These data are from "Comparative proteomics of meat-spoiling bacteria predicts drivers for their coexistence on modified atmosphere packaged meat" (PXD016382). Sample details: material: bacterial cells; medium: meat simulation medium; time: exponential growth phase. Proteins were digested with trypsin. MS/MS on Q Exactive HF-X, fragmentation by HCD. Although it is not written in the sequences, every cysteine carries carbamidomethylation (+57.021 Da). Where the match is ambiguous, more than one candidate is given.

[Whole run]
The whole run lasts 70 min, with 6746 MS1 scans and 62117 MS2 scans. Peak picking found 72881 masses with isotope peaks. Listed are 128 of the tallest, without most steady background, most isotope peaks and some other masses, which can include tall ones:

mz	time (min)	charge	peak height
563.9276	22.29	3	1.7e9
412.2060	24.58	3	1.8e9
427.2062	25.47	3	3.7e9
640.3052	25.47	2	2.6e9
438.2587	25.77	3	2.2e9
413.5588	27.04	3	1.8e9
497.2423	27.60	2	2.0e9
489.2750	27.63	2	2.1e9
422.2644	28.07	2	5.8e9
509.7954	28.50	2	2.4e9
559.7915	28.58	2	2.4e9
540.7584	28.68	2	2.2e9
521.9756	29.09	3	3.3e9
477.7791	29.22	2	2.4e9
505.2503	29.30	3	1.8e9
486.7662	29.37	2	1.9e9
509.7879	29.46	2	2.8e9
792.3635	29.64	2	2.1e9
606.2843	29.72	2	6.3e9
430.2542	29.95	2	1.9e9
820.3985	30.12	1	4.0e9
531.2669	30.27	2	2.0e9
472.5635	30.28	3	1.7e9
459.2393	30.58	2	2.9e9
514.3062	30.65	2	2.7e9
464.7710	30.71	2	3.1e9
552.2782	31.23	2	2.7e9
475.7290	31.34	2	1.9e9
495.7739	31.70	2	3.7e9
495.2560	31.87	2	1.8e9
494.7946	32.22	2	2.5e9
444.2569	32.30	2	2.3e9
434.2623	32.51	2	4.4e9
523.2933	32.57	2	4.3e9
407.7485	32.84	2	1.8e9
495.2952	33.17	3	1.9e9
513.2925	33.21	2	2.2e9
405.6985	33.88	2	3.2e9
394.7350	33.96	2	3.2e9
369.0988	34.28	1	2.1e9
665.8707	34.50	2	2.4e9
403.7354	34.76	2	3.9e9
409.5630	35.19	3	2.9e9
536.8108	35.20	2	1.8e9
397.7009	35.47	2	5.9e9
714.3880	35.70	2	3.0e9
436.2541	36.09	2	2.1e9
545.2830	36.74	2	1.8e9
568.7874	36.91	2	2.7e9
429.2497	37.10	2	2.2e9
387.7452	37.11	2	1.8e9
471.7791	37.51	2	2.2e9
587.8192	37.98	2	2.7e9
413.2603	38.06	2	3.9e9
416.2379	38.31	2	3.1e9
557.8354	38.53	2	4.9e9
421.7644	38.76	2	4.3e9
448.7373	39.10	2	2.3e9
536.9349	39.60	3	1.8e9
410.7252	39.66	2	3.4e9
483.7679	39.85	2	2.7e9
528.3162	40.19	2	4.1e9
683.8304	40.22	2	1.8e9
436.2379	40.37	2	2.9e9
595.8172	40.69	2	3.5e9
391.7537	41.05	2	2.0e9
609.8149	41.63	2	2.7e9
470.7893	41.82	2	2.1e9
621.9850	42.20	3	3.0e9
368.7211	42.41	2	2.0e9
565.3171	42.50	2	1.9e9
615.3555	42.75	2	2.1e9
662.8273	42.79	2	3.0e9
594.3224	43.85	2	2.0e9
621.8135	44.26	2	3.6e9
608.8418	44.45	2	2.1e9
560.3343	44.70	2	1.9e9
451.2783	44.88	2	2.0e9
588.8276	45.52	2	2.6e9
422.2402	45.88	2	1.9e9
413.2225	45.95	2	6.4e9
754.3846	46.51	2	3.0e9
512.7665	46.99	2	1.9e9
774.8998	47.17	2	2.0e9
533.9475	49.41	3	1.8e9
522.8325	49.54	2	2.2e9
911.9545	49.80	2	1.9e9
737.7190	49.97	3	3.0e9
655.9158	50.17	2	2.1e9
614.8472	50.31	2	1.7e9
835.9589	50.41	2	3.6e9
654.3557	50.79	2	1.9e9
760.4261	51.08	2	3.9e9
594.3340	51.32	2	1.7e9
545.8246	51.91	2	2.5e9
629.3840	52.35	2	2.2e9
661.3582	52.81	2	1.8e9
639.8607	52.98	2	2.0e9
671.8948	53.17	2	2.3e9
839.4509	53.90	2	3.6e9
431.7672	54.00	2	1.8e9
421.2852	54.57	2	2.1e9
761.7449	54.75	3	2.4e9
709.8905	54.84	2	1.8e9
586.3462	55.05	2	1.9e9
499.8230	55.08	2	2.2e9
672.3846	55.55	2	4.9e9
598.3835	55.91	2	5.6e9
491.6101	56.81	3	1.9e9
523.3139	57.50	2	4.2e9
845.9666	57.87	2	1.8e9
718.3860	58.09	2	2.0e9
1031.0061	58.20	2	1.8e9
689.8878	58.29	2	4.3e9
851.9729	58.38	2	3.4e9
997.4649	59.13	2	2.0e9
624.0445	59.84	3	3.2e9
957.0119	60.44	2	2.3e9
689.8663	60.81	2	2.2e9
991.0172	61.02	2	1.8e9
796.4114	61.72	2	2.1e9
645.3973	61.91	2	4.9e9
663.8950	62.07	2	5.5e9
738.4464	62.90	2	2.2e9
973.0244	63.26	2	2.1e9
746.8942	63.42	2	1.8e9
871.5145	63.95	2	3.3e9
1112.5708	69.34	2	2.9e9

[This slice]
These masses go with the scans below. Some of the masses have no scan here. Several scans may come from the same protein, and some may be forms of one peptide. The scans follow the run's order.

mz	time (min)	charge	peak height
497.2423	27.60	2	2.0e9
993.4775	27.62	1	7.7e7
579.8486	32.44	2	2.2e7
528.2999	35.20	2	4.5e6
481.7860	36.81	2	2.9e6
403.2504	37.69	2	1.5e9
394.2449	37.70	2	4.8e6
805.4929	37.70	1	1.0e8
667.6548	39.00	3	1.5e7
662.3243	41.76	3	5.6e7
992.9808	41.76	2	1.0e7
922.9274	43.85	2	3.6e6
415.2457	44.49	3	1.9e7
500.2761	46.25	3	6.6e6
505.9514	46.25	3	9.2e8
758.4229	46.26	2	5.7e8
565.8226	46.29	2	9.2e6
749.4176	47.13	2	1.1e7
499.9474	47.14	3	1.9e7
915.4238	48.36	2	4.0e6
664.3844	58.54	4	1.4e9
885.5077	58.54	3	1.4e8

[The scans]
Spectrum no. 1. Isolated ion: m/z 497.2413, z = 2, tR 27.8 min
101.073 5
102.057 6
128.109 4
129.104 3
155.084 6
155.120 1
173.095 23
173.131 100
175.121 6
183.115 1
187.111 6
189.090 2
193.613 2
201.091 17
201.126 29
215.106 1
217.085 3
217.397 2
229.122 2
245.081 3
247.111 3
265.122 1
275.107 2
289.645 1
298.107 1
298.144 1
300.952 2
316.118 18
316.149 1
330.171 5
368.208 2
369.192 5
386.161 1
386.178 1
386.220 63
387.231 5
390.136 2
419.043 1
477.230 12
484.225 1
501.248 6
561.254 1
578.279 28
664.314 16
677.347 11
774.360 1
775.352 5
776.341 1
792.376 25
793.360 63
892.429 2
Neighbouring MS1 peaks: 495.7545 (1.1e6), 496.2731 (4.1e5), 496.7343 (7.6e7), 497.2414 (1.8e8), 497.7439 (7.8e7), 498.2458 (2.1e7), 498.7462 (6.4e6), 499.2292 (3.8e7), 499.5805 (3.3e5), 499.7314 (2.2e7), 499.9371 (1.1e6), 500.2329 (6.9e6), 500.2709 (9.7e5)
Match: TVEYDPNR (firm, 99%)
Labelled peaks: imm E at 102.057; a2 at 173.131; y1 at 175.121; b2-H2O at 183.115; b2 at 201.126; internal VE at 229.122; b3 at 330.171; y3-H2O at 368.208; y3-NH3 at 369.192; y3 at 386.220; y4-NH3 at 484.225; y4 at 501.248; y5 at 664.314; y6-H2O at 775.352; y6 at 793.360; y7 at 892.429

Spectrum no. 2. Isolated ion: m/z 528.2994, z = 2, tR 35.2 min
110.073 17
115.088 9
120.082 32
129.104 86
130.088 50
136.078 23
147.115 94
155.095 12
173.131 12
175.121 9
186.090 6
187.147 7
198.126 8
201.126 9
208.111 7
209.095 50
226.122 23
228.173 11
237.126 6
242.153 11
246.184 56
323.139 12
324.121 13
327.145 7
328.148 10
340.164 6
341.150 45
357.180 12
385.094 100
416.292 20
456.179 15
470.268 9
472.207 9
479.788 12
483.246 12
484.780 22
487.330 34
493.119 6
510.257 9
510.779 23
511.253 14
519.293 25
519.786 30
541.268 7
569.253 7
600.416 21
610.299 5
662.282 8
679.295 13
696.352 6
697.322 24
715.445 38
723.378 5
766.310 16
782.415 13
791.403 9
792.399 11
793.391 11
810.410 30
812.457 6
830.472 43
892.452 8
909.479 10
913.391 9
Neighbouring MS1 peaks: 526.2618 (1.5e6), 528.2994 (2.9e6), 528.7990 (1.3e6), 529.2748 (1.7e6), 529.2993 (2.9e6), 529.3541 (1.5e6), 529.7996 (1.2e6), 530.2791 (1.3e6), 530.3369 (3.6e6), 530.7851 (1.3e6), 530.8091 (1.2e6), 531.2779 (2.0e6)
Match: N(-nh3)KDDIAGIVK (good, 90%)
Labelled peaks: y1-H2O at 129.104; y1-NH3 at 130.088; y1 at 147.115; a2 at 198.126; b2-H2O at 208.111; b2-NH3 at 209.095; b2 at 226.122; y2-H2O at 228.173; internal IAG at 242.153; y2 at 246.184; b3-H2O at 323.139; b3-NH3 at 324.121; b7-H2O++ at 340.164; b3 at 341.150; internal DIAG at 357.180; y4 at 416.292; b4 at 456.179; y9++ at 479.788; y5 at 487.330; p-H2O++ at 519.293; p-NH3++ at 519.786; y6 at 600.416; b7 at 697.322; y7 at 715.445; a8 at 782.415; b8-H2O at 792.399; b8-NH3 at 793.391; b8 at 810.410; y8-H2O at 812.457; y8 at 830.472; b9-NH3 at 892.452; b9 at 909.479

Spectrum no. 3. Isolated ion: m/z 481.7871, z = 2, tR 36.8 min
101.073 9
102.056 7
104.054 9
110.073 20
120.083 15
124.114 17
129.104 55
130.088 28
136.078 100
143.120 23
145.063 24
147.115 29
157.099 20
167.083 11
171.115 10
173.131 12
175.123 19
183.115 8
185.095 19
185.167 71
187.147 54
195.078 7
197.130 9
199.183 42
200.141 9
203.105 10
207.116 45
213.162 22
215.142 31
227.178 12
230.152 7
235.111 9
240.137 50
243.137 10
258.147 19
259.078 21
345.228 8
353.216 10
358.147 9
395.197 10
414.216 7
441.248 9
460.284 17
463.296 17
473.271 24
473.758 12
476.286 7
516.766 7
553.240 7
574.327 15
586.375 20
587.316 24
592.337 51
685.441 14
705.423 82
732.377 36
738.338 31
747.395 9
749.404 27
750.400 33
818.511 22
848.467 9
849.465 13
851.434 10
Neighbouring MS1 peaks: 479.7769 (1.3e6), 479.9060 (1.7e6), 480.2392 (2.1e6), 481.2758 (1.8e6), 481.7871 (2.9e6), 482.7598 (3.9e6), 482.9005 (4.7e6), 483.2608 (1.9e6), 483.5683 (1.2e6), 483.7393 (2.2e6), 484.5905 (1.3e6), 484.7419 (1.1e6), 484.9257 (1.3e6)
Match: (carb)-TLLESTKK (good, 90%)
Labelled peaks: imm E at 102.056; y1-H2O at 129.104; y1-NH3 at 130.088; b1 at 145.063; y1 at 147.115; a2 at 230.152; b2-H2O at 240.137; b2 at 258.147; y6++ at 353.216; y4 at 463.296; p-NH3++ at 473.271; y5-H2O at 574.327; b5 at 587.316; y5 at 592.337; y6 at 705.423; y7 at 818.511

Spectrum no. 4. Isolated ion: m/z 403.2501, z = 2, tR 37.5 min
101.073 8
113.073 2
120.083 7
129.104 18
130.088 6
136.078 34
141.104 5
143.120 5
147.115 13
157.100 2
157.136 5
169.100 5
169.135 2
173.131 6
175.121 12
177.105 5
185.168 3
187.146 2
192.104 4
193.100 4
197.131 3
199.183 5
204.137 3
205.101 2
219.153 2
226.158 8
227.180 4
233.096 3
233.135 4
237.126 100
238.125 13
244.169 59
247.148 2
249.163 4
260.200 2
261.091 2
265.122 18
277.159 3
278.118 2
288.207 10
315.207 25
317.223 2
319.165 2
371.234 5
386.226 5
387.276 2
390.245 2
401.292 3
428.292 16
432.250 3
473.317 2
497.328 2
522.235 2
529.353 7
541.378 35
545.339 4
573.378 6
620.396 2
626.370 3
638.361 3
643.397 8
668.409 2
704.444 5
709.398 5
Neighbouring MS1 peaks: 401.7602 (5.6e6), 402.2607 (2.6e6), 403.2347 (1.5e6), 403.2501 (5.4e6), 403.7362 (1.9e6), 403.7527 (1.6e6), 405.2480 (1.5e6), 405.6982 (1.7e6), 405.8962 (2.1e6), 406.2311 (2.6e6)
Match: TYIIAPK (firm, 99%)
Labelled peaks: y1-H2O at 129.104; y1-NH3 at 130.088; imm Y at 136.078; internal AP-CO at 141.104; y1 at 147.115; internal AP at 169.100; internal II-CO at 199.183; y2-H2O at 226.158; internal II at 227.180; a2 at 237.126; y2 at 244.169; internal YI-CO at 249.163; b2 at 265.122; internal YI at 277.159; y3 at 315.207; internal YII at 390.245; y4 at 428.292; y5 at 541.378; y6 at 704.444

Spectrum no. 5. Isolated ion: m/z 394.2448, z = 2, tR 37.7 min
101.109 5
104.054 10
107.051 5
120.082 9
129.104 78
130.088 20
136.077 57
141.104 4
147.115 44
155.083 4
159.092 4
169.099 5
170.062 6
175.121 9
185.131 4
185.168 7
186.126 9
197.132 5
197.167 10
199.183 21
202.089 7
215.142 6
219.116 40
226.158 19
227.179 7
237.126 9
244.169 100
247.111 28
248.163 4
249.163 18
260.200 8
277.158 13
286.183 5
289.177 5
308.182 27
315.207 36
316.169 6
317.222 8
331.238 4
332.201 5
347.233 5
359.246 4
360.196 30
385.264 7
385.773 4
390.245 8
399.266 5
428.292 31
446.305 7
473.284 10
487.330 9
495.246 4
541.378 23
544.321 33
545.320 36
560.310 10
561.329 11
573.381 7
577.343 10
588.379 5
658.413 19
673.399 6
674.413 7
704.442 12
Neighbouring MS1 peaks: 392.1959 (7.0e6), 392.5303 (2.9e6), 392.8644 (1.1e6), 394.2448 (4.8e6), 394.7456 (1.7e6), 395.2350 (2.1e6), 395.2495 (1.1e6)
Against scan 4, the neutral mass is about 18.01 Da lighter. The peaks in common include that scan's y1, y2, y3, y4, y5 and y6. Moved by the same mass: that scan's b2 to 247.111.
Match: T(-h2o)YIIAPK (good, 90%)
Labelled peaks: imm K at 101.109; y1-H2O at 129.104; y1-NH3 at 130.088; imm Y at 136.077; internal AP-CO at 141.104; y1 at 147.115; internal AP at 169.099; internal IA at 185.131; internal II-CO at 199.183; a2 at 219.116; y2-H2O at 226.158; internal II at 227.179; y2 at 244.169; b2 at 247.111; internal YI-CO at 249.163; internal YI at 277.158; y3 at 315.207; a3 at 332.201; b3 at 360.196; internal YII at 390.245; y4 at 428.292; b4 at 473.284; y5 at 541.378; b5 at 544.321; y6 at 704.442

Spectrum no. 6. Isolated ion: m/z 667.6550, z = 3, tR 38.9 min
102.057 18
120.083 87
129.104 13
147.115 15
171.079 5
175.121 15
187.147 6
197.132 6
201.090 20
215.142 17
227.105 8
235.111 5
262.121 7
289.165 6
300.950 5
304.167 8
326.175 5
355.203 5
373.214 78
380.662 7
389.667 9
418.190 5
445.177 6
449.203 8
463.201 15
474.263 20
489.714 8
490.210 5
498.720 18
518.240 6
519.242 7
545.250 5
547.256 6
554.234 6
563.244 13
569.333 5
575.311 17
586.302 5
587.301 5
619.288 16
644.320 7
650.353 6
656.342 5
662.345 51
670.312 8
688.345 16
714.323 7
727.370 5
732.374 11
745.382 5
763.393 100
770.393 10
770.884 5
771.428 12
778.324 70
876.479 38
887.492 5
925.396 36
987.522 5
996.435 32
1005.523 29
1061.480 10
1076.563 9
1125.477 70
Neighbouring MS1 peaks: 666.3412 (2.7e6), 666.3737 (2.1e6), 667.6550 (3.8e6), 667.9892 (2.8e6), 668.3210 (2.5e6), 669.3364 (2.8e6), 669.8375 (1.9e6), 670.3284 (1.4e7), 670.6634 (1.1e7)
Match: RNM(ox)TGSDFAEITSTTPEK (firm, 99%)
Labelled peaks: imm E at 102.057; imm F at 120.083; y1-H2O at 129.104; y1 at 147.115; internal IT-CO at 187.147; internal IT-H2O at 197.132; internal AE at 201.090; internal IT at 215.142; internal PE at 227.105; y3-H2O at 355.203; y3 at 373.214; b7-H2O++ at 380.662; b7++ at 389.667; b3 at 418.190; b8++ at 463.201; y4 at 474.263; b9-H2O++ at 489.714; b9-NH3++ at 490.210; b9++ at 498.720; b4 at 519.242; b10-H2O++ at 554.234; b10++ at 563.244; y5 at 575.311; y6 at 662.345; b12++ at 670.312; b7-CH4SO at 714.323; y7-H2O at 745.382; y7 at 763.393; b7 at 778.324; y8 at 876.479; b8 at 925.396; y9-H2O at 987.522; b9 at 996.435; y9 at 1005.523; b10-CH4SO at 1061.480; y10 at 1076.563; b10 at 1125.477

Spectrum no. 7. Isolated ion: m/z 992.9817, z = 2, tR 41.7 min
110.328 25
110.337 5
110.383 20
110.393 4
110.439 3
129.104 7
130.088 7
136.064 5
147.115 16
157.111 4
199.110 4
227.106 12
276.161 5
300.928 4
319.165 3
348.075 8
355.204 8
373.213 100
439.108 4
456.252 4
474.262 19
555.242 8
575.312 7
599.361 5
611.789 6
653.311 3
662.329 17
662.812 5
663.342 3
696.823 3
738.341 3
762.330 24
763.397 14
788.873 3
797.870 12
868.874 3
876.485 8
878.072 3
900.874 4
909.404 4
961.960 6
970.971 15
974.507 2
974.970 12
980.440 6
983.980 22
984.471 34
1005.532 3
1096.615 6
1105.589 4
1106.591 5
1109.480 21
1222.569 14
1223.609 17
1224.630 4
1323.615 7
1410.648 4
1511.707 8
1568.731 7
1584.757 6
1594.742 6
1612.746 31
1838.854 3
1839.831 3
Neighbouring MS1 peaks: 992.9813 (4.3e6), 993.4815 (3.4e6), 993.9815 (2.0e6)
Compared with scan 6, this peptide measures about 15.99 Da lighter. Recurring here: scan 6's y1, y3, y4, y5, y7, y8 and y9. Shifted by that mass, divided by the ion's charge: scan 6's b7 to 762.330, b8 to 909.404, b9 to 980.440, b10 to 1109.480, b10++ to 555.242.
Match: RNMTGSDFAEITSTTPEK (firm, 99%)
Labelled peaks: y1-H2O at 129.104; y1-NH3 at 130.088; y1 at 147.115; internal TP at 199.110; internal PE at 227.106; y2 at 276.161; y3-H2O at 355.204; y3 at 373.213; y4-H2O at 456.252; y4 at 474.262; b10++ at 555.242; y5 at 575.312; b11++ at 611.789; b12-H2O++ at 653.311; b13-H2O++ at 696.823; b7 at 762.330; y7 at 763.397; b15-H2O++ at 797.870; y8 at 876.485; b8 at 909.404; b9 at 980.440; p-H2O++ at 983.980; p-NH3++ at 984.471; y9 at 1005.532; b10 at 1109.480; b11 at 1222.569; b12 at 1323.615; b13 at 1410.648; b14 at 1511.707; a15 at 1584.757; b15-H2O at 1594.742; b15 at 1612.746; b17 at 1838.854

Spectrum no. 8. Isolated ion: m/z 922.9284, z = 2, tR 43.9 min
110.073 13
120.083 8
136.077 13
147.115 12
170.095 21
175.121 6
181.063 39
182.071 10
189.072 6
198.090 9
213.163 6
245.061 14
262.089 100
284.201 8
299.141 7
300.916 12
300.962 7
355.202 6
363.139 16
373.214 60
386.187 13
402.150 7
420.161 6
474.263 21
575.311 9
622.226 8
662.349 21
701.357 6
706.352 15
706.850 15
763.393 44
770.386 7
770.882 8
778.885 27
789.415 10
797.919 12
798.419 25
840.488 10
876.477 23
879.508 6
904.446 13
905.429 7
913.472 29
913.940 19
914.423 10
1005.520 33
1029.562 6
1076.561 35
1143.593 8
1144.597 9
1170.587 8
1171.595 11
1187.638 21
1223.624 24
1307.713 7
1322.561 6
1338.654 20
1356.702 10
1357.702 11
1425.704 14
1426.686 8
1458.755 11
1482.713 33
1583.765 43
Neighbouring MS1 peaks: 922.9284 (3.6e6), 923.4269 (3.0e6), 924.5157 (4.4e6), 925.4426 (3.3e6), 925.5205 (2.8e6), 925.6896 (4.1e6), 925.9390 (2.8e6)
Against scan 6, this peptide measures about 156.10 Da lighter. The peaks in common include that scan's y3, y4, y5, y6, y7, y8, y9 and y10. Shifted by that mass: that scan's b3 to 262.089 (b2 here), b4 to 363.139 (b3 here), b7 to 622.226 (b6 here).
Match: NM(ox)TGSDFAEITSTTPEK (firm, 99%)
Labelled peaks: imm F at 120.083; y1 at 147.115; b2-CH4SO at 198.090; b2-NH3 at 245.061; b2 at 262.089; b3-CH4SO at 299.141; y3-H2O at 355.202; b3 at 363.139; y3 at 373.214; b4-H2O at 402.150; b4 at 420.161; y4 at 474.263; y5 at 575.311; b6 at 622.226; y6 at 662.349; y7 at 763.393; y8 at 876.477; p-NH3++ at 914.423; y9 at 1005.520; y10 at 1076.561; y11 at 1223.624; y12 at 1338.654; y13 at 1425.704; y14 at 1482.713; y15 at 1583.765

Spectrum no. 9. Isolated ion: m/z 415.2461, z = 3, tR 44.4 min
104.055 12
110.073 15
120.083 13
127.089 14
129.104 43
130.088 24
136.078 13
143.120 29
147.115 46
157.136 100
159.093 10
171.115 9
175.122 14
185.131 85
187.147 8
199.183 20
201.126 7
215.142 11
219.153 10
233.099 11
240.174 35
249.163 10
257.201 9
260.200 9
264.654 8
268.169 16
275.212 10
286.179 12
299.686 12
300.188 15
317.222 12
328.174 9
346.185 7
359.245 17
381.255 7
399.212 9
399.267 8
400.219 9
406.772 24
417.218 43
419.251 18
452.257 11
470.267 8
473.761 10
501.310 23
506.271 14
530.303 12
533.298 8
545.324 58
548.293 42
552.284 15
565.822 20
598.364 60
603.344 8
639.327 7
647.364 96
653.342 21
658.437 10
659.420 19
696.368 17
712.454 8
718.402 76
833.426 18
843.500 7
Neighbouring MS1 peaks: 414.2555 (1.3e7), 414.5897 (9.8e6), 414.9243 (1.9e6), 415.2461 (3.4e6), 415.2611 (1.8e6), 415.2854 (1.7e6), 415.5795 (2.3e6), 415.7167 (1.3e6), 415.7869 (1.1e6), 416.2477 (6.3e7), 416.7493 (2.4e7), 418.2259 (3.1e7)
Match: IALIHYTDGIK (firm, 99%)
Labelled peaks: imm H at 110.073; y1-H2O at 129.104; y1-NH3 at 130.088; imm Y at 136.078; y1 at 147.115; a2 at 157.136; b2 at 185.131; y2 at 260.200; y3 at 317.222; y7++ at 417.218; y8++ at 473.761; y9++ at 530.303; y5 at 533.298; y10++ at 565.822; y6 at 696.368; y7 at 833.426

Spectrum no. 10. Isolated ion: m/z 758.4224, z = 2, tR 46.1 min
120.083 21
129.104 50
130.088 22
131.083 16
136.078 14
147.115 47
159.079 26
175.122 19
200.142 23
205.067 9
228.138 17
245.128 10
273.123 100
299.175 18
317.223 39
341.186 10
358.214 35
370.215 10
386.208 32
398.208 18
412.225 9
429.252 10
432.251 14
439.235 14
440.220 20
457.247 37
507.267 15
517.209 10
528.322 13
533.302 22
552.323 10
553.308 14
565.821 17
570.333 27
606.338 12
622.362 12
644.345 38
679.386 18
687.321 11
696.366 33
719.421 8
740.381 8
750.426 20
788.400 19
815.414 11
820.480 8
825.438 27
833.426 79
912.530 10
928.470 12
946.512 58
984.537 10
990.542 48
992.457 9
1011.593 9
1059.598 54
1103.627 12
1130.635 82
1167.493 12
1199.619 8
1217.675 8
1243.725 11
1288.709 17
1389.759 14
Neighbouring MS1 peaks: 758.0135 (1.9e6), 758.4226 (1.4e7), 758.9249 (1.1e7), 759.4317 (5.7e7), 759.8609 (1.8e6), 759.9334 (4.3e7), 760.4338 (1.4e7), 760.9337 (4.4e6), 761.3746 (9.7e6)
Relative to scan 9, the neutral mass is about 272.11 Da heavier. Shared peaks include scan 9's y1, y3, y5, y6, y7 and y10++. Shifted by that mass: scan 9's b2 to 457.247 (b5 here).
Match: SANIALIHYTDGIK (firm, 99%)
Labelled peaks: y1-H2O at 129.104; y1-NH3 at 130.088; a2 at 131.083; imm Y at 136.078; y1 at 147.115; b2 at 159.079; internal NI-CO at 200.142; internal NI at 228.138; a3 at 245.128; b3 at 273.123; internal ANI at 299.175; y3 at 317.223; a4 at 358.214; internal ANIA at 370.215; b4 at 386.208; a5 at 429.252; y4 at 432.251; b5-H2O at 439.235; b5-NH3 at 440.220; b5 at 457.247; internal HYTD at 517.209; y5 at 533.302; b6-H2O at 552.323; b6-NH3 at 553.308; y10++ at 565.821; b6 at 570.333; y11++ at 622.362; y12++ at 679.386; y6 at 696.366; y7-H2O at 815.414; b8 at 820.480; y7 at 833.426; y8 at 946.512; y9 at 1059.598; y10 at 1130.635; b11 at 1199.619; y11 at 1243.725

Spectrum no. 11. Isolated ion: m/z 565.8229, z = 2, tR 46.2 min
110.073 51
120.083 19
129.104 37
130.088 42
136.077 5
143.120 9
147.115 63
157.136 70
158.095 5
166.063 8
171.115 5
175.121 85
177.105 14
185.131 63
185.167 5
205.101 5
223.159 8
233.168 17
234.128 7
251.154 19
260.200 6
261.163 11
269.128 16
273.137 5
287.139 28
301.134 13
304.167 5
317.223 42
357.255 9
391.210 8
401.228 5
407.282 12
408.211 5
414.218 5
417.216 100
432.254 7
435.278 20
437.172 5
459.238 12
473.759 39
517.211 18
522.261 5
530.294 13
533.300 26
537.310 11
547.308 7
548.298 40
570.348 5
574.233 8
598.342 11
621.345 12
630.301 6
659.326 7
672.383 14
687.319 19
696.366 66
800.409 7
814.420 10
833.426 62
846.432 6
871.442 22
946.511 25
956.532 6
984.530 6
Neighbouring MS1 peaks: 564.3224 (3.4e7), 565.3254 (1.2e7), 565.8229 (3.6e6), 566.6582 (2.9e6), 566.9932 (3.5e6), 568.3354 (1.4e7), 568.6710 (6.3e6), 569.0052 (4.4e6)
Relative to scan 9, the neutral mass is about 113.09 Da lighter. The peaks in common include scan 9's y1, y2, y3, y5, y6, y7, y7++ and y8++.
Match: ALIHYTDGIK (firm, 99%)
Labelled peaks: imm H at 110.073; y1-H2O at 129.104; y1-NH3 at 130.088; imm Y at 136.077; internal GI-CO at 143.120; y1 at 147.115; a2 at 157.136; internal GI at 171.115; b2 at 185.131; internal IH-CO at 223.159; internal IH at 251.154; y2 at 260.200; internal HY-CO at 273.137; internal HY at 301.134; y3 at 317.223; a4 at 407.282; y7-H2O++ at 408.211; internal IHY at 414.218; y7++ at 417.216; y4 at 432.254; b4 at 435.278; internal YTDG at 437.172; y8++ at 473.759; internal HYTD at 517.211; y5 at 533.300; a5 at 570.348; b5 at 598.342; y6 at 696.366; b7 at 814.420; y7 at 833.426; b8 at 871.442; y8 at 946.511; a9 at 956.532; b9 at 984.530

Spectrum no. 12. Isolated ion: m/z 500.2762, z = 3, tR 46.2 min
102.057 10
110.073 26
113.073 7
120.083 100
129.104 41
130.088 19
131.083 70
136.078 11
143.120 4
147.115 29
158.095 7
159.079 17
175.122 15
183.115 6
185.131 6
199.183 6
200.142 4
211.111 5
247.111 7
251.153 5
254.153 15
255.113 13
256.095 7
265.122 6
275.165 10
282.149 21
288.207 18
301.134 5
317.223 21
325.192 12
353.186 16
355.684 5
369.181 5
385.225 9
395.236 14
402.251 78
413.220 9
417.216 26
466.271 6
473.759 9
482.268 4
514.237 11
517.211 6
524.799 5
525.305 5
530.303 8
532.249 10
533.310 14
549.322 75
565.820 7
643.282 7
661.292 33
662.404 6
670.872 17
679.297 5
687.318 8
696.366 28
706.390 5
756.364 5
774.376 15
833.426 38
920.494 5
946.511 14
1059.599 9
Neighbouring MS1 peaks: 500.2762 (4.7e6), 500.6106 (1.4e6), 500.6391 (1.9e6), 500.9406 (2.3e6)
Relative to scan 10, this peptide measures about 17.02 Da lighter. The peaks in common include that scan's b2, y1, y3, y6, y7, y8, y9 and y10++. Moved by the same mass, divided by the ion's charge: scan 10's b3 to 256.095, b4 to 369.181, y12++ to 670.872.
Match: SAN(-nh3)IALIHYTDGIK (fair, 70%)
Labelled peaks: imm H at 110.073; y1-H2O at 129.104; y1-NH3 at 130.088; a2 at 131.083; imm Y at 136.078; y1 at 147.115; b2 at 159.079; b3 at 256.095; internal AN(-nh3)I at 282.149; y3 at 317.223; internal AN(-nh3)IA at 353.186; b4 at 369.181; internal N(-nh3)IAL at 395.236; y7++ at 417.216; y8++ at 473.759; internal HYTD at 517.211; y9++ at 530.303; y10++ at 565.820; y12++ at 670.872; y6 at 696.366; y13++ at 706.390; y7 at 833.426; y8 at 946.511; y9 at 1059.599

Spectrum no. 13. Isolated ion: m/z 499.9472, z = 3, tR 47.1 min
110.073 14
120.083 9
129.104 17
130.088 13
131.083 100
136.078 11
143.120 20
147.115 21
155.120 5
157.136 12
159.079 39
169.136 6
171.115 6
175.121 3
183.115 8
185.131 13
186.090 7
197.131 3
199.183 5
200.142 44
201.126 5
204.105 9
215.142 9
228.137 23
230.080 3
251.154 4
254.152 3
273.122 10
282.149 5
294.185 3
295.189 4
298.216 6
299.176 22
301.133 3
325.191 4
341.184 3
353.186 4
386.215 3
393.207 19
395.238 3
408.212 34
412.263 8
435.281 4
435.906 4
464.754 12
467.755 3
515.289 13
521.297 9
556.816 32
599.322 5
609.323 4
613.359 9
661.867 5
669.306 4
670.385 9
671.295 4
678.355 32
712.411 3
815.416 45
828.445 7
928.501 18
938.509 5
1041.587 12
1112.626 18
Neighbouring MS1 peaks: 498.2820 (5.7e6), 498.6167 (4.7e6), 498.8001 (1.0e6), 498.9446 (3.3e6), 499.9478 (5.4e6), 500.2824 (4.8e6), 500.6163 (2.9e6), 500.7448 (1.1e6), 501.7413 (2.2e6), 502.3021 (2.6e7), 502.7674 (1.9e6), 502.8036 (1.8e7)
Match: SANIALIHYTD(-h2o)GIK (tentative, 45%); alternatively SANIALIHYT(-h2o)DGIK (tentative, 45%)
Positional isomers that this scan does not fully resolve.
Labelled peaks for the first candidate: imm H at 110.073; y1-H2O at 129.104; y1-NH3 at 130.088; a2 at 131.083; imm Y at 136.078; internal GI-CO at 143.120; y1 at 147.115; internal IA-CO at 157.136; b2 at 159.079; internal GI at 171.115; internal IA at 185.131; internal AN at 186.090; internal NI-CO at 200.142; internal NI at 228.137; internal IH at 251.154; b3 at 273.122; internal IAL at 298.216; internal ANI at 299.176; internal HY at 301.133; y7++ at 408.212; internal NIAL at 412.263; internal ALIH at 435.281; y8++ at 464.754; y5 at 515.289; y9++ at 521.297; y10++ at 556.816; y11++ at 613.359; y12-NH3++ at 661.867; y12++ at 670.385; y6 at 678.355; y7 at 815.416; y8 at 928.501; y9 at 1041.587; y10 at 1112.626

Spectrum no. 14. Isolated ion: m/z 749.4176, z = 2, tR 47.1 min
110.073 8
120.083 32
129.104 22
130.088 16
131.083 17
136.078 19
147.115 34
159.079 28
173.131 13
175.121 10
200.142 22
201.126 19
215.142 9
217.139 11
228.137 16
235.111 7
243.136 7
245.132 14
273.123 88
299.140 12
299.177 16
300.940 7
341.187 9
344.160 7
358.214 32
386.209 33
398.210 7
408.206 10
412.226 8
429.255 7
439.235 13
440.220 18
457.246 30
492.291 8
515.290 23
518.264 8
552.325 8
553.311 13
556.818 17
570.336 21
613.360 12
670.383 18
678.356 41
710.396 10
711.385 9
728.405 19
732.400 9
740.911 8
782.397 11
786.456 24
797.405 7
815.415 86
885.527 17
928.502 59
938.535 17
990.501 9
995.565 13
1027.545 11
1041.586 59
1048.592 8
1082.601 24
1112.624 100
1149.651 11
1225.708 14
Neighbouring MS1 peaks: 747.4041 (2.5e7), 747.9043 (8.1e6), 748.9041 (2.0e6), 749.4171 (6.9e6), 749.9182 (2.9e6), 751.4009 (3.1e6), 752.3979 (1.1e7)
Match: SANIALIHYTD(-h2o)GIK (tentative, 45%); alternatively SANIALIHYT(-h2o)DGIK (tentative, 45%)
Positional isomers that this scan does not fully resolve.
Labelled peaks for the first candidate: imm H at 110.073; y1-H2O at 129.104; y1-NH3 at 130.088; a2 at 131.083; imm Y at 136.078; y1 at 147.115; b2 at 159.079; internal NI-CO at 200.142; internal NI at 228.137; b3 at 273.123; internal ANI at 299.177; a4 at 358.214; b4 at 386.209; a5 at 429.255; b5-H2O at 439.235; b5-NH3 at 440.220; b5 at 457.246; y5 at 515.290; b6-H2O at 552.325; b6-NH3 at 553.311; y10++ at 556.818; b6 at 570.336; y11++ at 613.360; y12++ at 670.383; y6 at 678.356; p-NH3++ at 740.911; y7-H2O at 797.405; y7 at 815.415; y8 at 928.502; y9 at 1041.586; y10 at 1112.624; y11 at 1225.708

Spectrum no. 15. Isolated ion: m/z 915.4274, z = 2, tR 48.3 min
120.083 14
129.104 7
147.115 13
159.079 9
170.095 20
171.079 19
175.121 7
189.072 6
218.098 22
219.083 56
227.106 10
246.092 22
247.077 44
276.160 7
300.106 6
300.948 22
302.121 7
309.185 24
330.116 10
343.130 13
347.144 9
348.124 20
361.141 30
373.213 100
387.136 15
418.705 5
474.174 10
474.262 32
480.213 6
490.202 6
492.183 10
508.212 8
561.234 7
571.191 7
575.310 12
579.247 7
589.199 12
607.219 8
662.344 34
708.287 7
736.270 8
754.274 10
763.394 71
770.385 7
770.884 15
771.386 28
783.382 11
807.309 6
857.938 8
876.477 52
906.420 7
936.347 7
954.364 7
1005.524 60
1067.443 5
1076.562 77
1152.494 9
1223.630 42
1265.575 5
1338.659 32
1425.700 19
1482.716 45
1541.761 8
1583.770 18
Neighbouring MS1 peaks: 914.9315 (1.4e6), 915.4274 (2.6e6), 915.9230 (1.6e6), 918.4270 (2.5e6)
Against scan 8, the neutral mass is about 15.00 Da lighter. Recurring here: that scan's y8, y9, y10, y11, y12, y13, y14 and y15.
Match: N(deam)MTGSDFAEITSTTPEK (firm, 99%)
Labelled peaks: imm F at 120.083; y1-H2O at 129.104; y1 at 147.115; internal TG at 159.079; a2 at 219.083; internal PE at 227.106; b2 at 247.077; y2 at 276.160; b3-H2O at 330.116; b3 at 348.124; internal TGSD at 361.141; y3 at 373.213; b4-H2O at 387.136; b5-H2O at 474.174; y4 at 474.262; b5 at 492.183; y5 at 575.310; b6-H2O at 589.199; y6 at 662.344; b7-H2O at 736.270; b7 at 754.274; y7 at 763.394; y15-H2O++ at 783.382; b8-H2O at 807.309; y8 at 876.477; p-H2O++ at 906.420; b9-H2O at 936.347; b9 at 954.364; y9 at 1005.524; b10 at 1067.443; y10 at 1076.562; y11 at 1223.630; y12 at 1338.659; y13 at 1425.700; y14 at 1482.716; y15 at 1583.770

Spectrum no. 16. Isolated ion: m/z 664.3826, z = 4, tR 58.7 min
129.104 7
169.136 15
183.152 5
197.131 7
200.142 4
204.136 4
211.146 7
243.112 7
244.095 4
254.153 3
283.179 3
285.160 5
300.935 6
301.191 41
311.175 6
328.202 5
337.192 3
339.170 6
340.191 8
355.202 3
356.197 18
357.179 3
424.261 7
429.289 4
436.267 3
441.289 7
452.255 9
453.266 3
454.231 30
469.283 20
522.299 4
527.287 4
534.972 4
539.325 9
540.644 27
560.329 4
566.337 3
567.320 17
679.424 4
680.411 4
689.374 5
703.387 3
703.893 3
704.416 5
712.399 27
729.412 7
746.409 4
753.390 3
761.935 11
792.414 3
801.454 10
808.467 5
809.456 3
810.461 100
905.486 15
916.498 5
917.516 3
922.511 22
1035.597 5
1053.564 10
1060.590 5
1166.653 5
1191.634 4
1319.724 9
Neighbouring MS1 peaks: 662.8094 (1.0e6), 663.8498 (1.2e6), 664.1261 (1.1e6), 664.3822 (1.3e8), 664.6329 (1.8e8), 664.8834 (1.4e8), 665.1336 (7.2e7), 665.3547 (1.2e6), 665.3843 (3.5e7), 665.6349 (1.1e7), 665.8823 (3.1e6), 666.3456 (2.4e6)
Match: IGNALPLENIPVGTVIHNIEMKPGK (firm, 99%)
Labelled peaks: y1-H2O at 129.104; internal PV-CO at 169.136; internal LP-CO at 183.152; internal PV at 197.131; y2 at 204.136; internal LP at 211.146; internal GNA at 243.112; internal EN at 244.095; internal PVG at 254.153; y3-H2O at 283.179; b3 at 285.160; y3 at 301.191; a4 at 328.202; b4-NH3 at 339.170; internal PLE at 340.191; internal PVGT at 355.202; b4 at 356.197; internal LEN at 357.179; internal NIPV at 424.261; y4 at 429.289; a5 at 441.289; b5-NH3 at 452.255; b5 at 469.283; y9++ at 527.287; y15+++ at 540.644; y5 at 560.329; b6 at 566.337; internal PLENI at 567.320; b7 at 679.424; y6 at 689.374; y13-H2O++ at 703.387; y13-H2O++ isotope at 703.893; y13++ at 712.399; y20+++ at 729.412; y14++ at 761.935; y15-H2O++ at 801.454; b8 at 808.467; y15++ at 810.461; b9-NH3 at 905.486; y8 at 916.498; b9 at 922.511; b10 at 1035.597; y9 at 1053.564; y10 at 1166.653

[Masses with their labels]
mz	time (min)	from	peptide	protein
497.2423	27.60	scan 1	TVEYDPNR	rplB
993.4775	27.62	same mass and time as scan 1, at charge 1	TVEYDPNR	rplB
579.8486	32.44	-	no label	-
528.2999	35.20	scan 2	N(-nh3)KDDIAGIVK	rplB
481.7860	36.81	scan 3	(carb)-TLLESTKK	rplB
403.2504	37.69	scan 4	TYIIAPK	rplB
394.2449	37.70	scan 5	T(-h2o)YIIAPK	rplB
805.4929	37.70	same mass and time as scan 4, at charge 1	TYIIAPK	rplB
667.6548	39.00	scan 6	RNM(ox)TGSDFAEITSTTPEK	rplB
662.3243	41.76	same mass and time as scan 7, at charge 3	RNMTGSDFAEITSTTPEK	rplB
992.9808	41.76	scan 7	RNMTGSDFAEITSTTPEK	rplB
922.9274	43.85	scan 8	NM(ox)TGSDFAEITSTTPEK	rplB
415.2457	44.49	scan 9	IALIHYTDGIK	rplB
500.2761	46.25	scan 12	SAN(-nh3)IALIHYTDGIK (uncertain)	rplB, if the peptide is right
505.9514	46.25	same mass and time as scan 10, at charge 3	SANIALIHYTDGIK	rplB
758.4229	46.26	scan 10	SANIALIHYTDGIK	rplB
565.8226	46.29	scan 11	ALIHYTDGIK	rplB
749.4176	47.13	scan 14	SANIALIHYTD(-h2o)GIK (site uncertain)	rplB
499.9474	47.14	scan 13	SANIALIHYTD(-h2o)GIK (site uncertain)	rplB
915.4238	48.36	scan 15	N(deam)MTGSDFAEITSTTPEK	rplB
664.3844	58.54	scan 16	IGNALPLENIPVGTVIHNIEMKPGK	rplB
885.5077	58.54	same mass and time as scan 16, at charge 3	IGNALPLENIPVGTVIHNIEMKPGK	rplB

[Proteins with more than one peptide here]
- Scans 1, 2, 3, 4, 5, 6, 7, 8, 9, 10, 11, 13, 14, 15 and 16: 10 peptides of Large ribosomal subunit protein uL2 (rplB, A0A2R7ZTP0). These scans cover residues 14-39, 70-108 and 126-150 of its 277 residues. Scan 12 may belong here too.